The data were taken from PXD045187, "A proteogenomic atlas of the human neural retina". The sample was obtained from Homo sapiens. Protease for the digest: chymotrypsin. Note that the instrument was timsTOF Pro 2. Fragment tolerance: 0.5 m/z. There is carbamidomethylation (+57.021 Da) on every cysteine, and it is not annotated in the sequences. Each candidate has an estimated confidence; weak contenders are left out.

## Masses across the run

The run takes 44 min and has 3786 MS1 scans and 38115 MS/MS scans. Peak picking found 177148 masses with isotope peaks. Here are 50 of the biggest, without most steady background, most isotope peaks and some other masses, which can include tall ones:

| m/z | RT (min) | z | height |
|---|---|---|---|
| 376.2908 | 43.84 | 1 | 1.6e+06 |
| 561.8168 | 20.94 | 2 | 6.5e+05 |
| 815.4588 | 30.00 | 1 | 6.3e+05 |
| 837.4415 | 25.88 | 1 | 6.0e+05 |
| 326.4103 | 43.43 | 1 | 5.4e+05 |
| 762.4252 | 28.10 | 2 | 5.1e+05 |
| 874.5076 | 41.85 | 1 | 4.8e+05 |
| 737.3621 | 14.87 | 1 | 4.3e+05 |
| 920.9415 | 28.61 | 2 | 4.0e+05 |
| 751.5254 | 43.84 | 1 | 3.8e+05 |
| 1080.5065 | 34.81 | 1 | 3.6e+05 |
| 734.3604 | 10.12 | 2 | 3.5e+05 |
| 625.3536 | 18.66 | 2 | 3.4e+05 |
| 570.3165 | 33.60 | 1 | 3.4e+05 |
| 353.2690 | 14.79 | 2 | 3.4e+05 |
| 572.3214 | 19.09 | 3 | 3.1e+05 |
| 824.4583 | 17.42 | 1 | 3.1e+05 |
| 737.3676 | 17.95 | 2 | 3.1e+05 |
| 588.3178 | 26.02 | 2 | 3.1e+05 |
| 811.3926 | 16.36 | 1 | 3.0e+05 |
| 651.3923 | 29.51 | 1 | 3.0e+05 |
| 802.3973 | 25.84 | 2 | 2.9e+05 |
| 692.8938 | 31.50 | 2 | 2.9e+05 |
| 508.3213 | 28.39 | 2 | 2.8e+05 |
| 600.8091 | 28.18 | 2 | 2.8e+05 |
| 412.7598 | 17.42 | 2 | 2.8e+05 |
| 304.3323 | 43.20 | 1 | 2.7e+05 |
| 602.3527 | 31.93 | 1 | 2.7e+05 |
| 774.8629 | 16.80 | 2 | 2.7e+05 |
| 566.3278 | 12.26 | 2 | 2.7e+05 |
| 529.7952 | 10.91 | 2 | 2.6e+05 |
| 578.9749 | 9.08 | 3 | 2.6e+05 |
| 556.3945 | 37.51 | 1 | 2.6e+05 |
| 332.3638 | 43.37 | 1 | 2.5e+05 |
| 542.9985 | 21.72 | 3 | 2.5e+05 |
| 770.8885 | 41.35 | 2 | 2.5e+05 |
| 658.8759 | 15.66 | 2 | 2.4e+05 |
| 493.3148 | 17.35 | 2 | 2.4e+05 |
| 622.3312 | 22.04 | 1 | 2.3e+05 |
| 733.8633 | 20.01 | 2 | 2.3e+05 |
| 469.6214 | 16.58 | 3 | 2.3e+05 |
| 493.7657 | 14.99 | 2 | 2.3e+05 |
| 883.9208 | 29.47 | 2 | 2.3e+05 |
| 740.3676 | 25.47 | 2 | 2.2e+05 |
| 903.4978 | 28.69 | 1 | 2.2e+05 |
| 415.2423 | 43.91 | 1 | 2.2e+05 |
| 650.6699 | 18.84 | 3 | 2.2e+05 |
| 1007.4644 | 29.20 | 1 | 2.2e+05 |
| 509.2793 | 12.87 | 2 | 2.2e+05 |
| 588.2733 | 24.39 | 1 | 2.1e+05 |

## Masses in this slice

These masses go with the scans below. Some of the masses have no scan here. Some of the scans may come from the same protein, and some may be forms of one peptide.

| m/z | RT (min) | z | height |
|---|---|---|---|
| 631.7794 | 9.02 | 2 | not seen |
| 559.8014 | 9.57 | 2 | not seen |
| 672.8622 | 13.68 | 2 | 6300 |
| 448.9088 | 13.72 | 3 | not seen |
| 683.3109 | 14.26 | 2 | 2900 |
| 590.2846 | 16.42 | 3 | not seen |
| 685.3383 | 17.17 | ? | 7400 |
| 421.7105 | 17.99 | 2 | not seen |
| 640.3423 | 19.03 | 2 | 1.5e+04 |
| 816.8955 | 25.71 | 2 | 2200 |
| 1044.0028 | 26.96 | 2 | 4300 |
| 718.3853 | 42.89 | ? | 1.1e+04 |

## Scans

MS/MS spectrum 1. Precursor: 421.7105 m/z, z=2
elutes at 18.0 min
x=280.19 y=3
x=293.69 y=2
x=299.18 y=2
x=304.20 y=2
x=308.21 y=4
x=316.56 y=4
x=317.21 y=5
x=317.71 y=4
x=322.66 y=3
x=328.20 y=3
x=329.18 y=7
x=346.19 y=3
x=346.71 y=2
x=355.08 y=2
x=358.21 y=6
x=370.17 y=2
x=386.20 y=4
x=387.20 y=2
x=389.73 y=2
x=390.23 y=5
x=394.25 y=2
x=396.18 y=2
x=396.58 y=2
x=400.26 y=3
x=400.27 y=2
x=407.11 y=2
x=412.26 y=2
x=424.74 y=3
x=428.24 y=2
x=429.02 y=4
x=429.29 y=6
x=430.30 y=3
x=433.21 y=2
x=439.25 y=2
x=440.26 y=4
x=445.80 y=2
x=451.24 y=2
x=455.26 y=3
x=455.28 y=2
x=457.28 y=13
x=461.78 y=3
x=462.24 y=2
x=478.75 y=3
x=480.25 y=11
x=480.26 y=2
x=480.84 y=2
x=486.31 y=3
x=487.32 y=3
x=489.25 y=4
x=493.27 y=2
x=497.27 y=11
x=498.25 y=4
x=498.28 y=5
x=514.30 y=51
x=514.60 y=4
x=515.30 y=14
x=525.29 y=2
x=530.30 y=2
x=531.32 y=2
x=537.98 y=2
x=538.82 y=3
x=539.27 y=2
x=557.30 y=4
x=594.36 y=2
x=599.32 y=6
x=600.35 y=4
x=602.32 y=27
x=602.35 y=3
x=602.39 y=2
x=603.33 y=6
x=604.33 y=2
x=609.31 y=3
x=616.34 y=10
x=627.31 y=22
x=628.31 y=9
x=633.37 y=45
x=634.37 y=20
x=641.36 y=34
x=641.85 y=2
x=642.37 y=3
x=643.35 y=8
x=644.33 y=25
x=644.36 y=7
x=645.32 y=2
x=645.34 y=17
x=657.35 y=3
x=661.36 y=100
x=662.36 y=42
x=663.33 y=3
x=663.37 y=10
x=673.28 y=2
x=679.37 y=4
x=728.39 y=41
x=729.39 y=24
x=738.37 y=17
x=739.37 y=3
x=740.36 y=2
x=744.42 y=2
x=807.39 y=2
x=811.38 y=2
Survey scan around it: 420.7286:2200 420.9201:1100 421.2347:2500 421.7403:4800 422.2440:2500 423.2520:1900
Putative peptide: NSRVGFY
Est. probability: 99%
Protein: Myc box-dependent-interacting protein 1 (BIN1, O00499)
Interpreted peaks:
y2+: 329.18
y3+: 386.20
y5+: 641.36
y6+: 728.39
b3+: 358.21
b4+: 457.28
b5+: 514.30
b6+: 661.36
b4-H2O+: 439.25
b4-NH3+: 440.26
b5-NH3+: 497.27
b6-H2O+: 643.35
b6-NH3+: 644.33
b5-NH3+ iso1: 498.25
b6+ iso1: 662.36
y6+ iso1: 729.39

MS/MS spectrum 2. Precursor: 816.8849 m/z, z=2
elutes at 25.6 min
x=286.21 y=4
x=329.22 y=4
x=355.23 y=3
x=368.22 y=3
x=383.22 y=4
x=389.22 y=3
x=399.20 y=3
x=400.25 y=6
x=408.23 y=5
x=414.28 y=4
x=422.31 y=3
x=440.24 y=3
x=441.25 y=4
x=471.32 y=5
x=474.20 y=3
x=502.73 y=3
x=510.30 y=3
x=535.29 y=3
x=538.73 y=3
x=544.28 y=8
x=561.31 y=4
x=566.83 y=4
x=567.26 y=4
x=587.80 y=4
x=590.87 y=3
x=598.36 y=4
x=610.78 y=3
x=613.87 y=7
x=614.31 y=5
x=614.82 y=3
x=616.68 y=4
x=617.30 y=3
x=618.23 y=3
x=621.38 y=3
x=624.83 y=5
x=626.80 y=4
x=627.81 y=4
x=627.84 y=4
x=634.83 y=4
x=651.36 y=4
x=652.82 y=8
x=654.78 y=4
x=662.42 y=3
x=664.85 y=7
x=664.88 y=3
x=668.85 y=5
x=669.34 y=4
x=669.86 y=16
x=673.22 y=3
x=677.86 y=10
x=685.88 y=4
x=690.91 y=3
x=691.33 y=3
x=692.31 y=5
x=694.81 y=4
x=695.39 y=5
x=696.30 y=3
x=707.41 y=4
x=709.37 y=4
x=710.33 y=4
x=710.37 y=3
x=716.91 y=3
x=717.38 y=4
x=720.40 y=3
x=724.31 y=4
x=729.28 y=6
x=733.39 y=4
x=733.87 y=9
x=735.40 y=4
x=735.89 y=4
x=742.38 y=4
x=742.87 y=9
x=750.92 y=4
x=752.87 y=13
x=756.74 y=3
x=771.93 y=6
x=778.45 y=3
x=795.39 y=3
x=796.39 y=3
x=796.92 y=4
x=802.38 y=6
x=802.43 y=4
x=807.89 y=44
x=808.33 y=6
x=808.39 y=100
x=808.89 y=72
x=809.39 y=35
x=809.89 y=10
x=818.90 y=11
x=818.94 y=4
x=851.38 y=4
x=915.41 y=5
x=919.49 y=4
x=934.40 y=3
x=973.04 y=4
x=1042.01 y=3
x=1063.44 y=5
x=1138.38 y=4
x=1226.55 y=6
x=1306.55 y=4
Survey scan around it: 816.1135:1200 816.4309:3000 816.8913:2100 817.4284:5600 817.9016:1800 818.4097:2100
Putative peptide: QSIAGLEENFHKEM
Est. probability: 98%
Protein: Myc box-dependent-interacting protein 1 (BIN1, O00499)
Interpreted peaks:
y4+: 544.28
y5+: 691.33
y7+: 934.40
y8+: 1063.44
y11++: 652.82
y13++: 752.87
b3+: 329.22
b4+: 400.25
b11+: 1226.55
b12++: 677.86
y3-H2O+: 389.22
b4-NH3+: 383.22
b5-NH3+: 440.24
precursor-H2O++: 807.89

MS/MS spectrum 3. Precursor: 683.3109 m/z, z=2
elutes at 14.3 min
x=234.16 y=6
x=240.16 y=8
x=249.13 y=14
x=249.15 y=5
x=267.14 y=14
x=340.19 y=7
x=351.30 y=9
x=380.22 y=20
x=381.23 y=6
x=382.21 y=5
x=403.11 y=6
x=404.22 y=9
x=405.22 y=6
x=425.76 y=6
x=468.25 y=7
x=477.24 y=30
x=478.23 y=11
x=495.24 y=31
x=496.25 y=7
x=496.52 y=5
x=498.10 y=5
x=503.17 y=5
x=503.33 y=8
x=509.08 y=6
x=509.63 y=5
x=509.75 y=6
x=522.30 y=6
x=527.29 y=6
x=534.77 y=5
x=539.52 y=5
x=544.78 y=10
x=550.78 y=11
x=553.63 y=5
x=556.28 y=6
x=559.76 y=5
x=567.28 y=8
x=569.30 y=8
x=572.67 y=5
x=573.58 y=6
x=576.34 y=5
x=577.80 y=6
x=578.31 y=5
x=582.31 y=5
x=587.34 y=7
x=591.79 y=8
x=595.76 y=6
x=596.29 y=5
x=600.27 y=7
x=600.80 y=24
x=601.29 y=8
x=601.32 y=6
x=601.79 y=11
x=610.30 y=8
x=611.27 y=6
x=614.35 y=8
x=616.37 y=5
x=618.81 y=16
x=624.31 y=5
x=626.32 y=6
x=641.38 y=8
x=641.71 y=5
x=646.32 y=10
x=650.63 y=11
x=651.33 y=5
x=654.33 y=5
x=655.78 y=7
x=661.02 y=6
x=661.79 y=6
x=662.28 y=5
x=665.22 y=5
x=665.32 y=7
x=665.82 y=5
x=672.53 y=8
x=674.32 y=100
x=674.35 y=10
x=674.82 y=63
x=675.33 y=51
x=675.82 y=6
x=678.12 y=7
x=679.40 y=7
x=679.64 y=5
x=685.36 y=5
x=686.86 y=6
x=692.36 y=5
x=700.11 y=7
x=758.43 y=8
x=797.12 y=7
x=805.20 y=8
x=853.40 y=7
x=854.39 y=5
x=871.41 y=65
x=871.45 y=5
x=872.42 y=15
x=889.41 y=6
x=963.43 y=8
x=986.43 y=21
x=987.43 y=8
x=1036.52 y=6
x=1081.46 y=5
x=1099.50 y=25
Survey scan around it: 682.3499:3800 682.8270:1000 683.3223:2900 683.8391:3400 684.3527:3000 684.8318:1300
Putative peptide: EHLDPQNQHTF
Est. probability: 99%
Protein: Nucleobindin-1 (NUCB1, Q02818)
Interpreted peaks:
y3+: 404.22
y5+: 646.32
y7+: 871.41
y8+: 986.43
y10++: 618.81
b3+: 380.22
b4+: 495.24
b10++: 600.80
y7-H2O+: 853.40
b4-H2O+: 477.24
a6+: 692.36
b2-H2O+ or y2-H2O+: 249.13
b2+ or y2+: 267.14
y9+ or b9+: 1099.50
precursor-H2O++: 674.32
b3+ iso1: 381.23
b4-H2O+ iso1: 478.23
b4+ iso1: 496.25
y8+ iso1: 987.43

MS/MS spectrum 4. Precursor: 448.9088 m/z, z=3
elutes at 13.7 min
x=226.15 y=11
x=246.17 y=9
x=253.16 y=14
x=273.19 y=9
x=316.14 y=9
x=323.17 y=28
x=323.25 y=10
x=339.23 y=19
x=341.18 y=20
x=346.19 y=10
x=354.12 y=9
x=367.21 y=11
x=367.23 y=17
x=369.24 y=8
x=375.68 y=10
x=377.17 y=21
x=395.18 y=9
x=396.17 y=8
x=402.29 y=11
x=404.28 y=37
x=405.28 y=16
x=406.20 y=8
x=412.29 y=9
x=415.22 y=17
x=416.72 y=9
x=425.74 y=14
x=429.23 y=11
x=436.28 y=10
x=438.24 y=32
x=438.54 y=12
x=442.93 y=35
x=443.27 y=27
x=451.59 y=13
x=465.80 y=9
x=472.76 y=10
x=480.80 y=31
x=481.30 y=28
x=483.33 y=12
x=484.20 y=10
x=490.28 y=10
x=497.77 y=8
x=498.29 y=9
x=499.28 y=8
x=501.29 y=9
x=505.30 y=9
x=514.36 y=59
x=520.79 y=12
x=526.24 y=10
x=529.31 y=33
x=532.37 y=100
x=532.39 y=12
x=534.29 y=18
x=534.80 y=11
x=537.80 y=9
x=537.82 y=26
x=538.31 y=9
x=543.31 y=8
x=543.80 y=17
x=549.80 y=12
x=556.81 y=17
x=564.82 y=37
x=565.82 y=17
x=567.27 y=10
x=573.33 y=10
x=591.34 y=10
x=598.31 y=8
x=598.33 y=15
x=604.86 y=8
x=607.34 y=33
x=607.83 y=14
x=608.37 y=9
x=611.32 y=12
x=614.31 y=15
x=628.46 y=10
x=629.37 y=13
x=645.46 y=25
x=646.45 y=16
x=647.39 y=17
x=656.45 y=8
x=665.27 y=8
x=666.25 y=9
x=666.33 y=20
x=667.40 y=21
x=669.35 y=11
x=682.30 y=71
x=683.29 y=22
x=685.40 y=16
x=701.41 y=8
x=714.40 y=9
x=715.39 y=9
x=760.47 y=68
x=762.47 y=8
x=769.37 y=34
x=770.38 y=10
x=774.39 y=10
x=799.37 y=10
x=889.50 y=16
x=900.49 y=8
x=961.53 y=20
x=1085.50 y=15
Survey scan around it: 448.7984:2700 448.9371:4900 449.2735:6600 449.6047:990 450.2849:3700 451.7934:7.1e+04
Putative peptide: QAANAEDIKSGKL
Est. probability: 99%
Protein: Nucleobindin-1 (NUCB1, Q02818)
Interpreted peaks:
y4+: 404.28
y5+: 532.37
y6+: 645.46
y6++: 323.25
y7+: 760.47
y8+: 889.50
y9++: 480.80
y10++: 537.82
y11++: 573.33
b11+: 1085.50
b11++: 543.31
b12++: 607.34
b3-H2O+: 253.16
b4-H2O+: 367.23
b5-H2O+: 438.24
precursor-H2O+++: 442.93

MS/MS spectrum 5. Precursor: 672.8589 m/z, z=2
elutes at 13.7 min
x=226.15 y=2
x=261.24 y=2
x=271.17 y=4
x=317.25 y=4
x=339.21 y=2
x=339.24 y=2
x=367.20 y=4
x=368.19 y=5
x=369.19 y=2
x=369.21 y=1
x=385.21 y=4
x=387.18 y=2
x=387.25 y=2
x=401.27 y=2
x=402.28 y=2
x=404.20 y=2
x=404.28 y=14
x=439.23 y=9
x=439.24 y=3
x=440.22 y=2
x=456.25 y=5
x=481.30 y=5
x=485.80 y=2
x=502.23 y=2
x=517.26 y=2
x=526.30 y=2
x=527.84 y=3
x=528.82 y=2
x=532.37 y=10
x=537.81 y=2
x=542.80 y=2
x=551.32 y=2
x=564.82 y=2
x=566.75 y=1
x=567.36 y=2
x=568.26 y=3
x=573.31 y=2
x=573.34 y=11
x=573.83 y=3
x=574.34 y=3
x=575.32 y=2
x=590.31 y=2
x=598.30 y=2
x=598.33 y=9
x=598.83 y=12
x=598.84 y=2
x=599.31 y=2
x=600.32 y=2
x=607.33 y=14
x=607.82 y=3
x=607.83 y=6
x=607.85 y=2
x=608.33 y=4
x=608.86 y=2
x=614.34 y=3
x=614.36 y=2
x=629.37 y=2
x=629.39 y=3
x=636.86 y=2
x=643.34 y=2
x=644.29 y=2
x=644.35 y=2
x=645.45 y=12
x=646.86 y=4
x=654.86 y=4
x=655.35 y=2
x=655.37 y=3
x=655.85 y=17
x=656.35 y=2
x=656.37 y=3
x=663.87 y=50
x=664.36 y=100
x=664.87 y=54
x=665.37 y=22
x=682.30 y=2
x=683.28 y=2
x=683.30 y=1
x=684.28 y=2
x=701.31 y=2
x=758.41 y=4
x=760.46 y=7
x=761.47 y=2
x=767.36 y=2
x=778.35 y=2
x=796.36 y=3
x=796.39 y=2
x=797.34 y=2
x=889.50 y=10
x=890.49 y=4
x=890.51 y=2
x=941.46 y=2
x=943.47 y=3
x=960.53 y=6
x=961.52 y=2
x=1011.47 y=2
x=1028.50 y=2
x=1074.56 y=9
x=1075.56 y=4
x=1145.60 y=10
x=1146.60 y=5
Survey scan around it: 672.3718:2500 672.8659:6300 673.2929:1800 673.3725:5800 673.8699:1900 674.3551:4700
Same neutral mass as scan 4, in a different charge state and at about the same time. Recurring here: that scan's b12++, y4+, y5+, y6+, y7+, y8+ and y11++.
Putative peptide: QAANAEDIKSGKL
Est. probability: 99%
Protein: Nucleobindin-1 (NUCB1, Q02818)
Interpreted peaks:
y3+: 317.25
y4+: 404.28
y5+: 532.37
y6+: 645.45
y7+: 760.46
y8+: 889.50
y9+: 960.53
y10+: 1074.56
y11+: 1145.60
y11++: 573.34
b3+: 271.17
b4+: 385.21
b5+: 456.25
b9+: 941.46
b12++: 607.33
y4-NH3+: 387.18
y9-NH3+: 943.47
b4-H2O+: 367.20
b4-NH3+: 368.19
b5-NH3+: 439.23
b6-NH3+: 568.26
b7-H2O+: 682.30
b8-NH3+: 796.36
b10-NH3+: 1011.47
b12-H2O++: 598.33
precursor-H2O++: 663.87
y7+ iso1: 761.47
y8+ iso1: 890.49
y9+ iso1: 961.52
y10+ iso1: 1075.56
y11+ iso1: 1146.60

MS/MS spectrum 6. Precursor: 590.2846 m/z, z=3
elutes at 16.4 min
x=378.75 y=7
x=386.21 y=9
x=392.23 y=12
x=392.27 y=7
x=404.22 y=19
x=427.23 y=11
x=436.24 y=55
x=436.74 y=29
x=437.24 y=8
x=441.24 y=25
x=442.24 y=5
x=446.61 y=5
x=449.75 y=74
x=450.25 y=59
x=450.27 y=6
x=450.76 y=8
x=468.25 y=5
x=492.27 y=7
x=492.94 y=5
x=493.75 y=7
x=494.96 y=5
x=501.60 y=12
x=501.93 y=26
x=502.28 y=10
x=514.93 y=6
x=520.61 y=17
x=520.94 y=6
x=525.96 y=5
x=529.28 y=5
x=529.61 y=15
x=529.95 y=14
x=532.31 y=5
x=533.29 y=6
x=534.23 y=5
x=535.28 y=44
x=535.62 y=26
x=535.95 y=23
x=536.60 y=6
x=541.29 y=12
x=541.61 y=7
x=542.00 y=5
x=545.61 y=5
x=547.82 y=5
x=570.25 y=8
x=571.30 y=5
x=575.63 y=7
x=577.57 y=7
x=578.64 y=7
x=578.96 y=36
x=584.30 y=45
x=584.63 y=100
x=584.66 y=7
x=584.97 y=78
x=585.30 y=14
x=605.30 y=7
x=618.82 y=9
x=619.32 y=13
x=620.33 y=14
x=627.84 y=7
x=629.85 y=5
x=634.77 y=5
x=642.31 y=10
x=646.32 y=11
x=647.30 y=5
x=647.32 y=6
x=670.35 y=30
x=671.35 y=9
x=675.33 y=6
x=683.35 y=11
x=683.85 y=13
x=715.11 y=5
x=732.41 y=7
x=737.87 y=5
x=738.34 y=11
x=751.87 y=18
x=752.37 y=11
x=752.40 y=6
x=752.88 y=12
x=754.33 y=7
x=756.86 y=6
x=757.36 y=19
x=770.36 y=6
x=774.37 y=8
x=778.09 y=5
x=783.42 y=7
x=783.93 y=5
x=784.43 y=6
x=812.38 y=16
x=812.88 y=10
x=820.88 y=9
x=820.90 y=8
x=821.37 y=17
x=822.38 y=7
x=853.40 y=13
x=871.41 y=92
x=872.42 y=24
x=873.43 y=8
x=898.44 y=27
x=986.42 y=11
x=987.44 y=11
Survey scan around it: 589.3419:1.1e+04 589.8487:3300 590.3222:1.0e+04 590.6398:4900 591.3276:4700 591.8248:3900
Relative to scan 3, this peptide measures about 403.22 Da heavier. Shared peaks include that scan's y5+, y7+, y8+ and y10++. Shifted by that mass: scan 3's b3+ to 783.42 (b6+ here), b4+ to 898.44 (b7+ here).
Putative peptide: KQFEHLDPQNQHTF
Est. probability: 99%
Protein: Nucleobindin-1 (NUCB1, Q02818)
Interpreted peaks:
y4+: 532.31
y5+: 646.32
y6+: 774.37
y7+: 871.41
y7++: 436.24
y8+: 986.42
y8++: 493.75
y10++: 618.82
y12++: 756.86
y13++: 821.37
b4+: 533.29
b5+: 670.35
b6+: 783.42
b6++: 392.23
b7+: 898.44
b7++: 449.75
b12++: 751.87
b13+++: 535.28
a5+: 642.31
b3-H2O+ or y3-H2O+: 386.21
y3+ or b3+: 404.22
y11++ or b11++: 683.35
precursor-H2O+++: 584.63
y5+ iso1: 647.30
b5+ iso1: 671.35
y7+ iso1: 872.42

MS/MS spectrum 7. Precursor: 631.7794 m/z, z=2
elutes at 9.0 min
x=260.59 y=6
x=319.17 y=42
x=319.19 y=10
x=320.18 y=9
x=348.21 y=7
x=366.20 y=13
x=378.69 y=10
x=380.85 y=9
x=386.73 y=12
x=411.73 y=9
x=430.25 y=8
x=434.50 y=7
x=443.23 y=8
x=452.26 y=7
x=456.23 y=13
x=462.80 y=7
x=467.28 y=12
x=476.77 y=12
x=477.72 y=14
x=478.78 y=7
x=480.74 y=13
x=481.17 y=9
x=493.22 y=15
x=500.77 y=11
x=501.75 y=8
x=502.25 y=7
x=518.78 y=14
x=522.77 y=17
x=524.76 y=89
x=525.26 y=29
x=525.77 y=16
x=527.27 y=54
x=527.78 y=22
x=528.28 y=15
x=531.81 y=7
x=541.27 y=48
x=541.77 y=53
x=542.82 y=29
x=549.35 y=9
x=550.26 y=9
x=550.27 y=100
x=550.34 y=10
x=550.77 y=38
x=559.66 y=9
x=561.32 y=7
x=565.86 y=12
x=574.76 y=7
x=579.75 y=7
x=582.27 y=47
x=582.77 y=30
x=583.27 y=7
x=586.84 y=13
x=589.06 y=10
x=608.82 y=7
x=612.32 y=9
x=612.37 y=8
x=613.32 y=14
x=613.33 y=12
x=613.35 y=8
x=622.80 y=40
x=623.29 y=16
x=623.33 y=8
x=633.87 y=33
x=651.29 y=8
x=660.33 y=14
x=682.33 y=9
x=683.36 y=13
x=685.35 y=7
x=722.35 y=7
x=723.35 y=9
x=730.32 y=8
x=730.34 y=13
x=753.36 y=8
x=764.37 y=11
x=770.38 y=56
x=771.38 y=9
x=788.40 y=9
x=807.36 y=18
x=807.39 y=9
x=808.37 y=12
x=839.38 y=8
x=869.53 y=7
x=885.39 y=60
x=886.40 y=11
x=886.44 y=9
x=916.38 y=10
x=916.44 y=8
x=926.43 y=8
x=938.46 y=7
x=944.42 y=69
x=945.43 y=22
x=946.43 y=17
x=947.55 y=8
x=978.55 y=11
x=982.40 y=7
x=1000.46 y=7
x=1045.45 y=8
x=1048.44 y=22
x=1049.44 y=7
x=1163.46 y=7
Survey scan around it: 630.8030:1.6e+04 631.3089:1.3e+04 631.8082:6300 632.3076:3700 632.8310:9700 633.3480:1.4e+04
Putative peptide: VDYDSARHHY
Est. probability: 99%
Protein: Myc box-dependent-interacting protein 1 (BIN1, O00499)
Interpreted peaks:
y2+: 319.17
y3+: 456.23
y4+: 612.32
y5+: 683.36
y6+: 770.38
y7+: 885.39
y7++: 443.23
y8+: 1048.44
y8++: 524.76
y9+: 1163.46
y9++: 582.27
b4+: 493.22
b6+: 651.29
b7+: 807.36
b8+: 944.42
b9++: 541.27
y6-NH3+: 753.36
b8-H2O+: 926.43
precursor-H2O++: 622.80
y6+ iso1: 771.38
y7+ iso1: 886.40
b8+ iso1: 945.43
y8+ iso1: 1049.44

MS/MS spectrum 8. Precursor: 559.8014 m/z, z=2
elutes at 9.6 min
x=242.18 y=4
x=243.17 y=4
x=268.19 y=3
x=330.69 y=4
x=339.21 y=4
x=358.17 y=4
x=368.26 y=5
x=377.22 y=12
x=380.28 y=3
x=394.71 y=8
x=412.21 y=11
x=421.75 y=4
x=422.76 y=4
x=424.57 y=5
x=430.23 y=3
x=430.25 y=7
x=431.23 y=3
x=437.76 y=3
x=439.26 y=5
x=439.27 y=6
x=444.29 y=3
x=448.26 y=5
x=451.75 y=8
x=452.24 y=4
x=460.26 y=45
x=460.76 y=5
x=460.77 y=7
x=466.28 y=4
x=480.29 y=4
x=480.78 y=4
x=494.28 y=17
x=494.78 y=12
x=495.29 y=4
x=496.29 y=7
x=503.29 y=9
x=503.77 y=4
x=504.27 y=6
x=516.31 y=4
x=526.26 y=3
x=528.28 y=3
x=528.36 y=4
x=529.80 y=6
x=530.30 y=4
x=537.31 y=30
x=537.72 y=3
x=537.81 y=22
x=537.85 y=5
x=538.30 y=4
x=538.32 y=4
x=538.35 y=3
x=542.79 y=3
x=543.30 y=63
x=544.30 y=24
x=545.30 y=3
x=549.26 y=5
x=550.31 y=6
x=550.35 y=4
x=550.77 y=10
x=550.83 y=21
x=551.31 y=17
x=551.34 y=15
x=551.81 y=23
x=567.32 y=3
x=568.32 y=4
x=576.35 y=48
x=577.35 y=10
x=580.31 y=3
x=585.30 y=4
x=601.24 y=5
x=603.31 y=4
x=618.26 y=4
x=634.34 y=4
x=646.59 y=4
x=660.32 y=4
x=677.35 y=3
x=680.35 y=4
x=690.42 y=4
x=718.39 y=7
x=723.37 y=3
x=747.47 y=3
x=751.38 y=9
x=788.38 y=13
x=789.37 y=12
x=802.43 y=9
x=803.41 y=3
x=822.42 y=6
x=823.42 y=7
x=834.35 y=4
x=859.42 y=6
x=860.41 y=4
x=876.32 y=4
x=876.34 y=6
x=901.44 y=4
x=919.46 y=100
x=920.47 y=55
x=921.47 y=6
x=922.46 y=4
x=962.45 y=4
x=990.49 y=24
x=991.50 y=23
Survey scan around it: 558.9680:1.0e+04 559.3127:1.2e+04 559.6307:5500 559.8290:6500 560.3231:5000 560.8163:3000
Putative peptide: KAPAAHPEGQL
Est. probability: 99%
Protein: Nucleobindin-1 (NUCB1, Q02818)
Interpreted peaks:
y5+: 543.30
y6+: 680.35
y7+: 751.38
y8+: 822.42
y9+: 919.46
y9++: 460.26
y10+: 990.49
b4+: 368.26
b5+: 439.27
b6+: 576.35
b8+: 802.43
b9+: 859.42
b10++: 494.28
y2-H2O+: 242.18
y5-NH3+: 526.26
y9-H2O+: 901.44
precursor-H2O++: 550.83
y5+ iso1: 544.30
b6+ iso1: 577.35
b8+ iso1: 803.41
b9+ iso1: 860.41
y9+ iso1: 920.47

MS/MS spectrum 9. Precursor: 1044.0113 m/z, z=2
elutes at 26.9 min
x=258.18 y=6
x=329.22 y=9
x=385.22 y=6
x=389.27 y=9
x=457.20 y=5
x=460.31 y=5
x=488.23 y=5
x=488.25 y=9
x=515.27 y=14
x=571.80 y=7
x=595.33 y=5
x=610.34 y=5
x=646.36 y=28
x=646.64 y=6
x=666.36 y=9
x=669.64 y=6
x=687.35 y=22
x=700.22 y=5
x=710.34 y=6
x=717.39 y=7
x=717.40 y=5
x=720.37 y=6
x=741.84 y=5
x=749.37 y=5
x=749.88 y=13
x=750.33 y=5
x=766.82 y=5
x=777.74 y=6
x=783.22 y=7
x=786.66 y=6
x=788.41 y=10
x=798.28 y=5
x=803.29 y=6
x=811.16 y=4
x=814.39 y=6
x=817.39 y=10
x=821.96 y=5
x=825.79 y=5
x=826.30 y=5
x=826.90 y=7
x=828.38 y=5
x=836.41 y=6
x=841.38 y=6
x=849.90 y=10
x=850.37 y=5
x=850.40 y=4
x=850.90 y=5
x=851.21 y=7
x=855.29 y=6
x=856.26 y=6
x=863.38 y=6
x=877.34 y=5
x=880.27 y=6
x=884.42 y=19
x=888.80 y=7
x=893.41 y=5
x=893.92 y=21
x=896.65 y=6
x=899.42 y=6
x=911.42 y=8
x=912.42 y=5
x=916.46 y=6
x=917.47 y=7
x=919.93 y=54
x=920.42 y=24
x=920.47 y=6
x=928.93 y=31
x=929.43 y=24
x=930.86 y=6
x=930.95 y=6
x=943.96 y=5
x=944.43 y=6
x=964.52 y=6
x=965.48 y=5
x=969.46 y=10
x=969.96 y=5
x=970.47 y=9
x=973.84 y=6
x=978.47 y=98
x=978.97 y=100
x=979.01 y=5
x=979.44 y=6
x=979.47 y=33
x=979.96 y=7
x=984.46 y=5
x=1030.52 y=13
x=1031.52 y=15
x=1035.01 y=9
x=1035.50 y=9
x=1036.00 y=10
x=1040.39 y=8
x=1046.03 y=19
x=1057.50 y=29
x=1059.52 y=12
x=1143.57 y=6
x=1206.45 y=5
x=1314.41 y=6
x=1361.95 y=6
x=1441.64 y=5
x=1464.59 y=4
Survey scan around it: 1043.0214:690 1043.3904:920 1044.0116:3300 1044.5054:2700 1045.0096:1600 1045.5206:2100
Putative peptide: ASEAEKAEQINQAAGEASAVL
Est. probability: 99%
Protein: Stomatin-like protein 2, mitochondrial (STOML2, Q9UJZ1)
Interpreted peaks:
y4+: 389.27
y7+: 646.36
y8+: 717.39
y9+: 788.41
y11+: 1030.52
b5+: 488.25
b7+: 687.35
b9+: 944.43
b10+: 1057.50
b14+: 1441.64
b15++: 749.88
b17++: 849.90
b19++: 928.93
b20++: 978.97
y10-NH3+: 899.42
b8-H2O+: 798.28
b19-H2O++: 919.93
precursor-H2O++: 1035.01
precursor-NH3++: 1036.00

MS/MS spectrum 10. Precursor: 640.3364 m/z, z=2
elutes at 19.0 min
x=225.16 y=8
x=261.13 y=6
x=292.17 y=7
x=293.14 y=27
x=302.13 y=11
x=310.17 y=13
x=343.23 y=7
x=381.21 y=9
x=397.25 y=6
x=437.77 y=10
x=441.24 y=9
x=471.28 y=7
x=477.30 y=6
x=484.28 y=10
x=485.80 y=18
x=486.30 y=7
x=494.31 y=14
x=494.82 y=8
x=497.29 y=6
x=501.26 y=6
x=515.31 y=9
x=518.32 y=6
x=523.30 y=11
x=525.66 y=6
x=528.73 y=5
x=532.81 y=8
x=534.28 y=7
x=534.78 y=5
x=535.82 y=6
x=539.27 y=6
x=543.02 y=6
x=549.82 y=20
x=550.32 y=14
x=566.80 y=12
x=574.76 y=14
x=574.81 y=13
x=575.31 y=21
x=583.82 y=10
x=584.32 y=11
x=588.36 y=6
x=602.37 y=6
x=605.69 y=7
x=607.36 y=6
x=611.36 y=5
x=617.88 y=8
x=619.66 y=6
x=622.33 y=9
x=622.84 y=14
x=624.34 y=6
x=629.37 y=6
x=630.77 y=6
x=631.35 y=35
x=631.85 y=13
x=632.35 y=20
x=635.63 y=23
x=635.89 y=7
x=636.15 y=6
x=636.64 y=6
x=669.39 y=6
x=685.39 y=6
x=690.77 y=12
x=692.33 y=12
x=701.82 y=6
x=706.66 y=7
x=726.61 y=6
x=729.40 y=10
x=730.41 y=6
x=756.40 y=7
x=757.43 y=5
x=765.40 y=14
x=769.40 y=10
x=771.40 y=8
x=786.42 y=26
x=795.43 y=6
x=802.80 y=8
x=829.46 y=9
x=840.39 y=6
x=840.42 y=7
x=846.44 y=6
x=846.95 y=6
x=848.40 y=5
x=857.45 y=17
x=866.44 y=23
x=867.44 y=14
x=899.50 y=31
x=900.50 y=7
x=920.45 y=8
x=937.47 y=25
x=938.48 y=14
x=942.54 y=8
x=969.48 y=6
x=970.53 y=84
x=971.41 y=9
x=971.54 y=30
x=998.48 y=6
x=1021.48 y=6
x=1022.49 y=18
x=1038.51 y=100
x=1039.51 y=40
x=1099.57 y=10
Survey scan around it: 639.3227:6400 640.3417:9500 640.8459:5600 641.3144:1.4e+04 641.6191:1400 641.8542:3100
Putative peptide: IQTATRDLAQY
Est. probability: 99%
Protein: Nucleobindin-1 (NUCB1, Q02818)
Interpreted peaks:
y2+: 310.17
y3+: 381.21
y4+: 494.31
y6+: 765.40
y7+: 866.44
y8+: 937.47
y9+: 1038.51
y10++: 583.82
b3+: 343.23
b5+: 515.31
b7+: 786.42
b8+: 899.50
b9+: 970.53
b9++: 485.80
b10++: 549.82
y2-H2O+: 292.17
y2-NH3+: 293.14
y7-H2O+: 848.40
y8-NH3+: 920.45
y9-NH3+: 1021.48
b2-NH3+: 225.16
b4-NH3+: 397.25
b5-H2O+: 497.29
b7-NH3+: 769.40
a9+: 942.54
precursor-H2O++: 631.35
y7+ iso1: 867.44
b8+ iso1: 900.50
y8+ iso1: 938.48
b9+ iso1: 971.41
y9+ iso1: 1039.51

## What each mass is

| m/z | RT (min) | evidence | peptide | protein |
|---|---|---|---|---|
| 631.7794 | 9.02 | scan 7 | VDYDSARHHY | BIN1 |
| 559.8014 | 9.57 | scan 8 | KAPAAHPEGQL | NUCB1 |
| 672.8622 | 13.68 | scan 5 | QAANAEDIKSGKL | NUCB1 |
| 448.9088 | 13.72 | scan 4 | QAANAEDIKSGKL | NUCB1 |
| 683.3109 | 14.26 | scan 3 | EHLDPQNQHTF | NUCB1 |
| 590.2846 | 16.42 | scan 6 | KQFEHLDPQNQHTF | NUCB1 |
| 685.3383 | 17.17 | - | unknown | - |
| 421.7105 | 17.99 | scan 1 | NSRVGFY | BIN1 |
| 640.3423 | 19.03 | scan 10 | IQTATRDLAQY | NUCB1 |
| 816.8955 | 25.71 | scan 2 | QSIAGLEENFHKEM | BIN1 |
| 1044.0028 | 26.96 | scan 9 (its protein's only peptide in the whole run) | ASEAEKAEQINQAAGEASAVL | STOML2 (rests on one peptide) |
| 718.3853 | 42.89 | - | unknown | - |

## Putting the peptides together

- Scans 1, 2 and 7: 3 peptides of Myc box-dependent-interacting protein 1 (BIN1, O00499). These scans cover residues 148-157, 232-238 and 243-256 of its 593 residues.
- Scans 3, 4, 5, 6, 8 and 10: 5 peptides of Nucleobindin-1 (NUCB1, Q02818). These scans cover residues 73-85, 136-149, 158-168 and 410-420 of its 461 residues.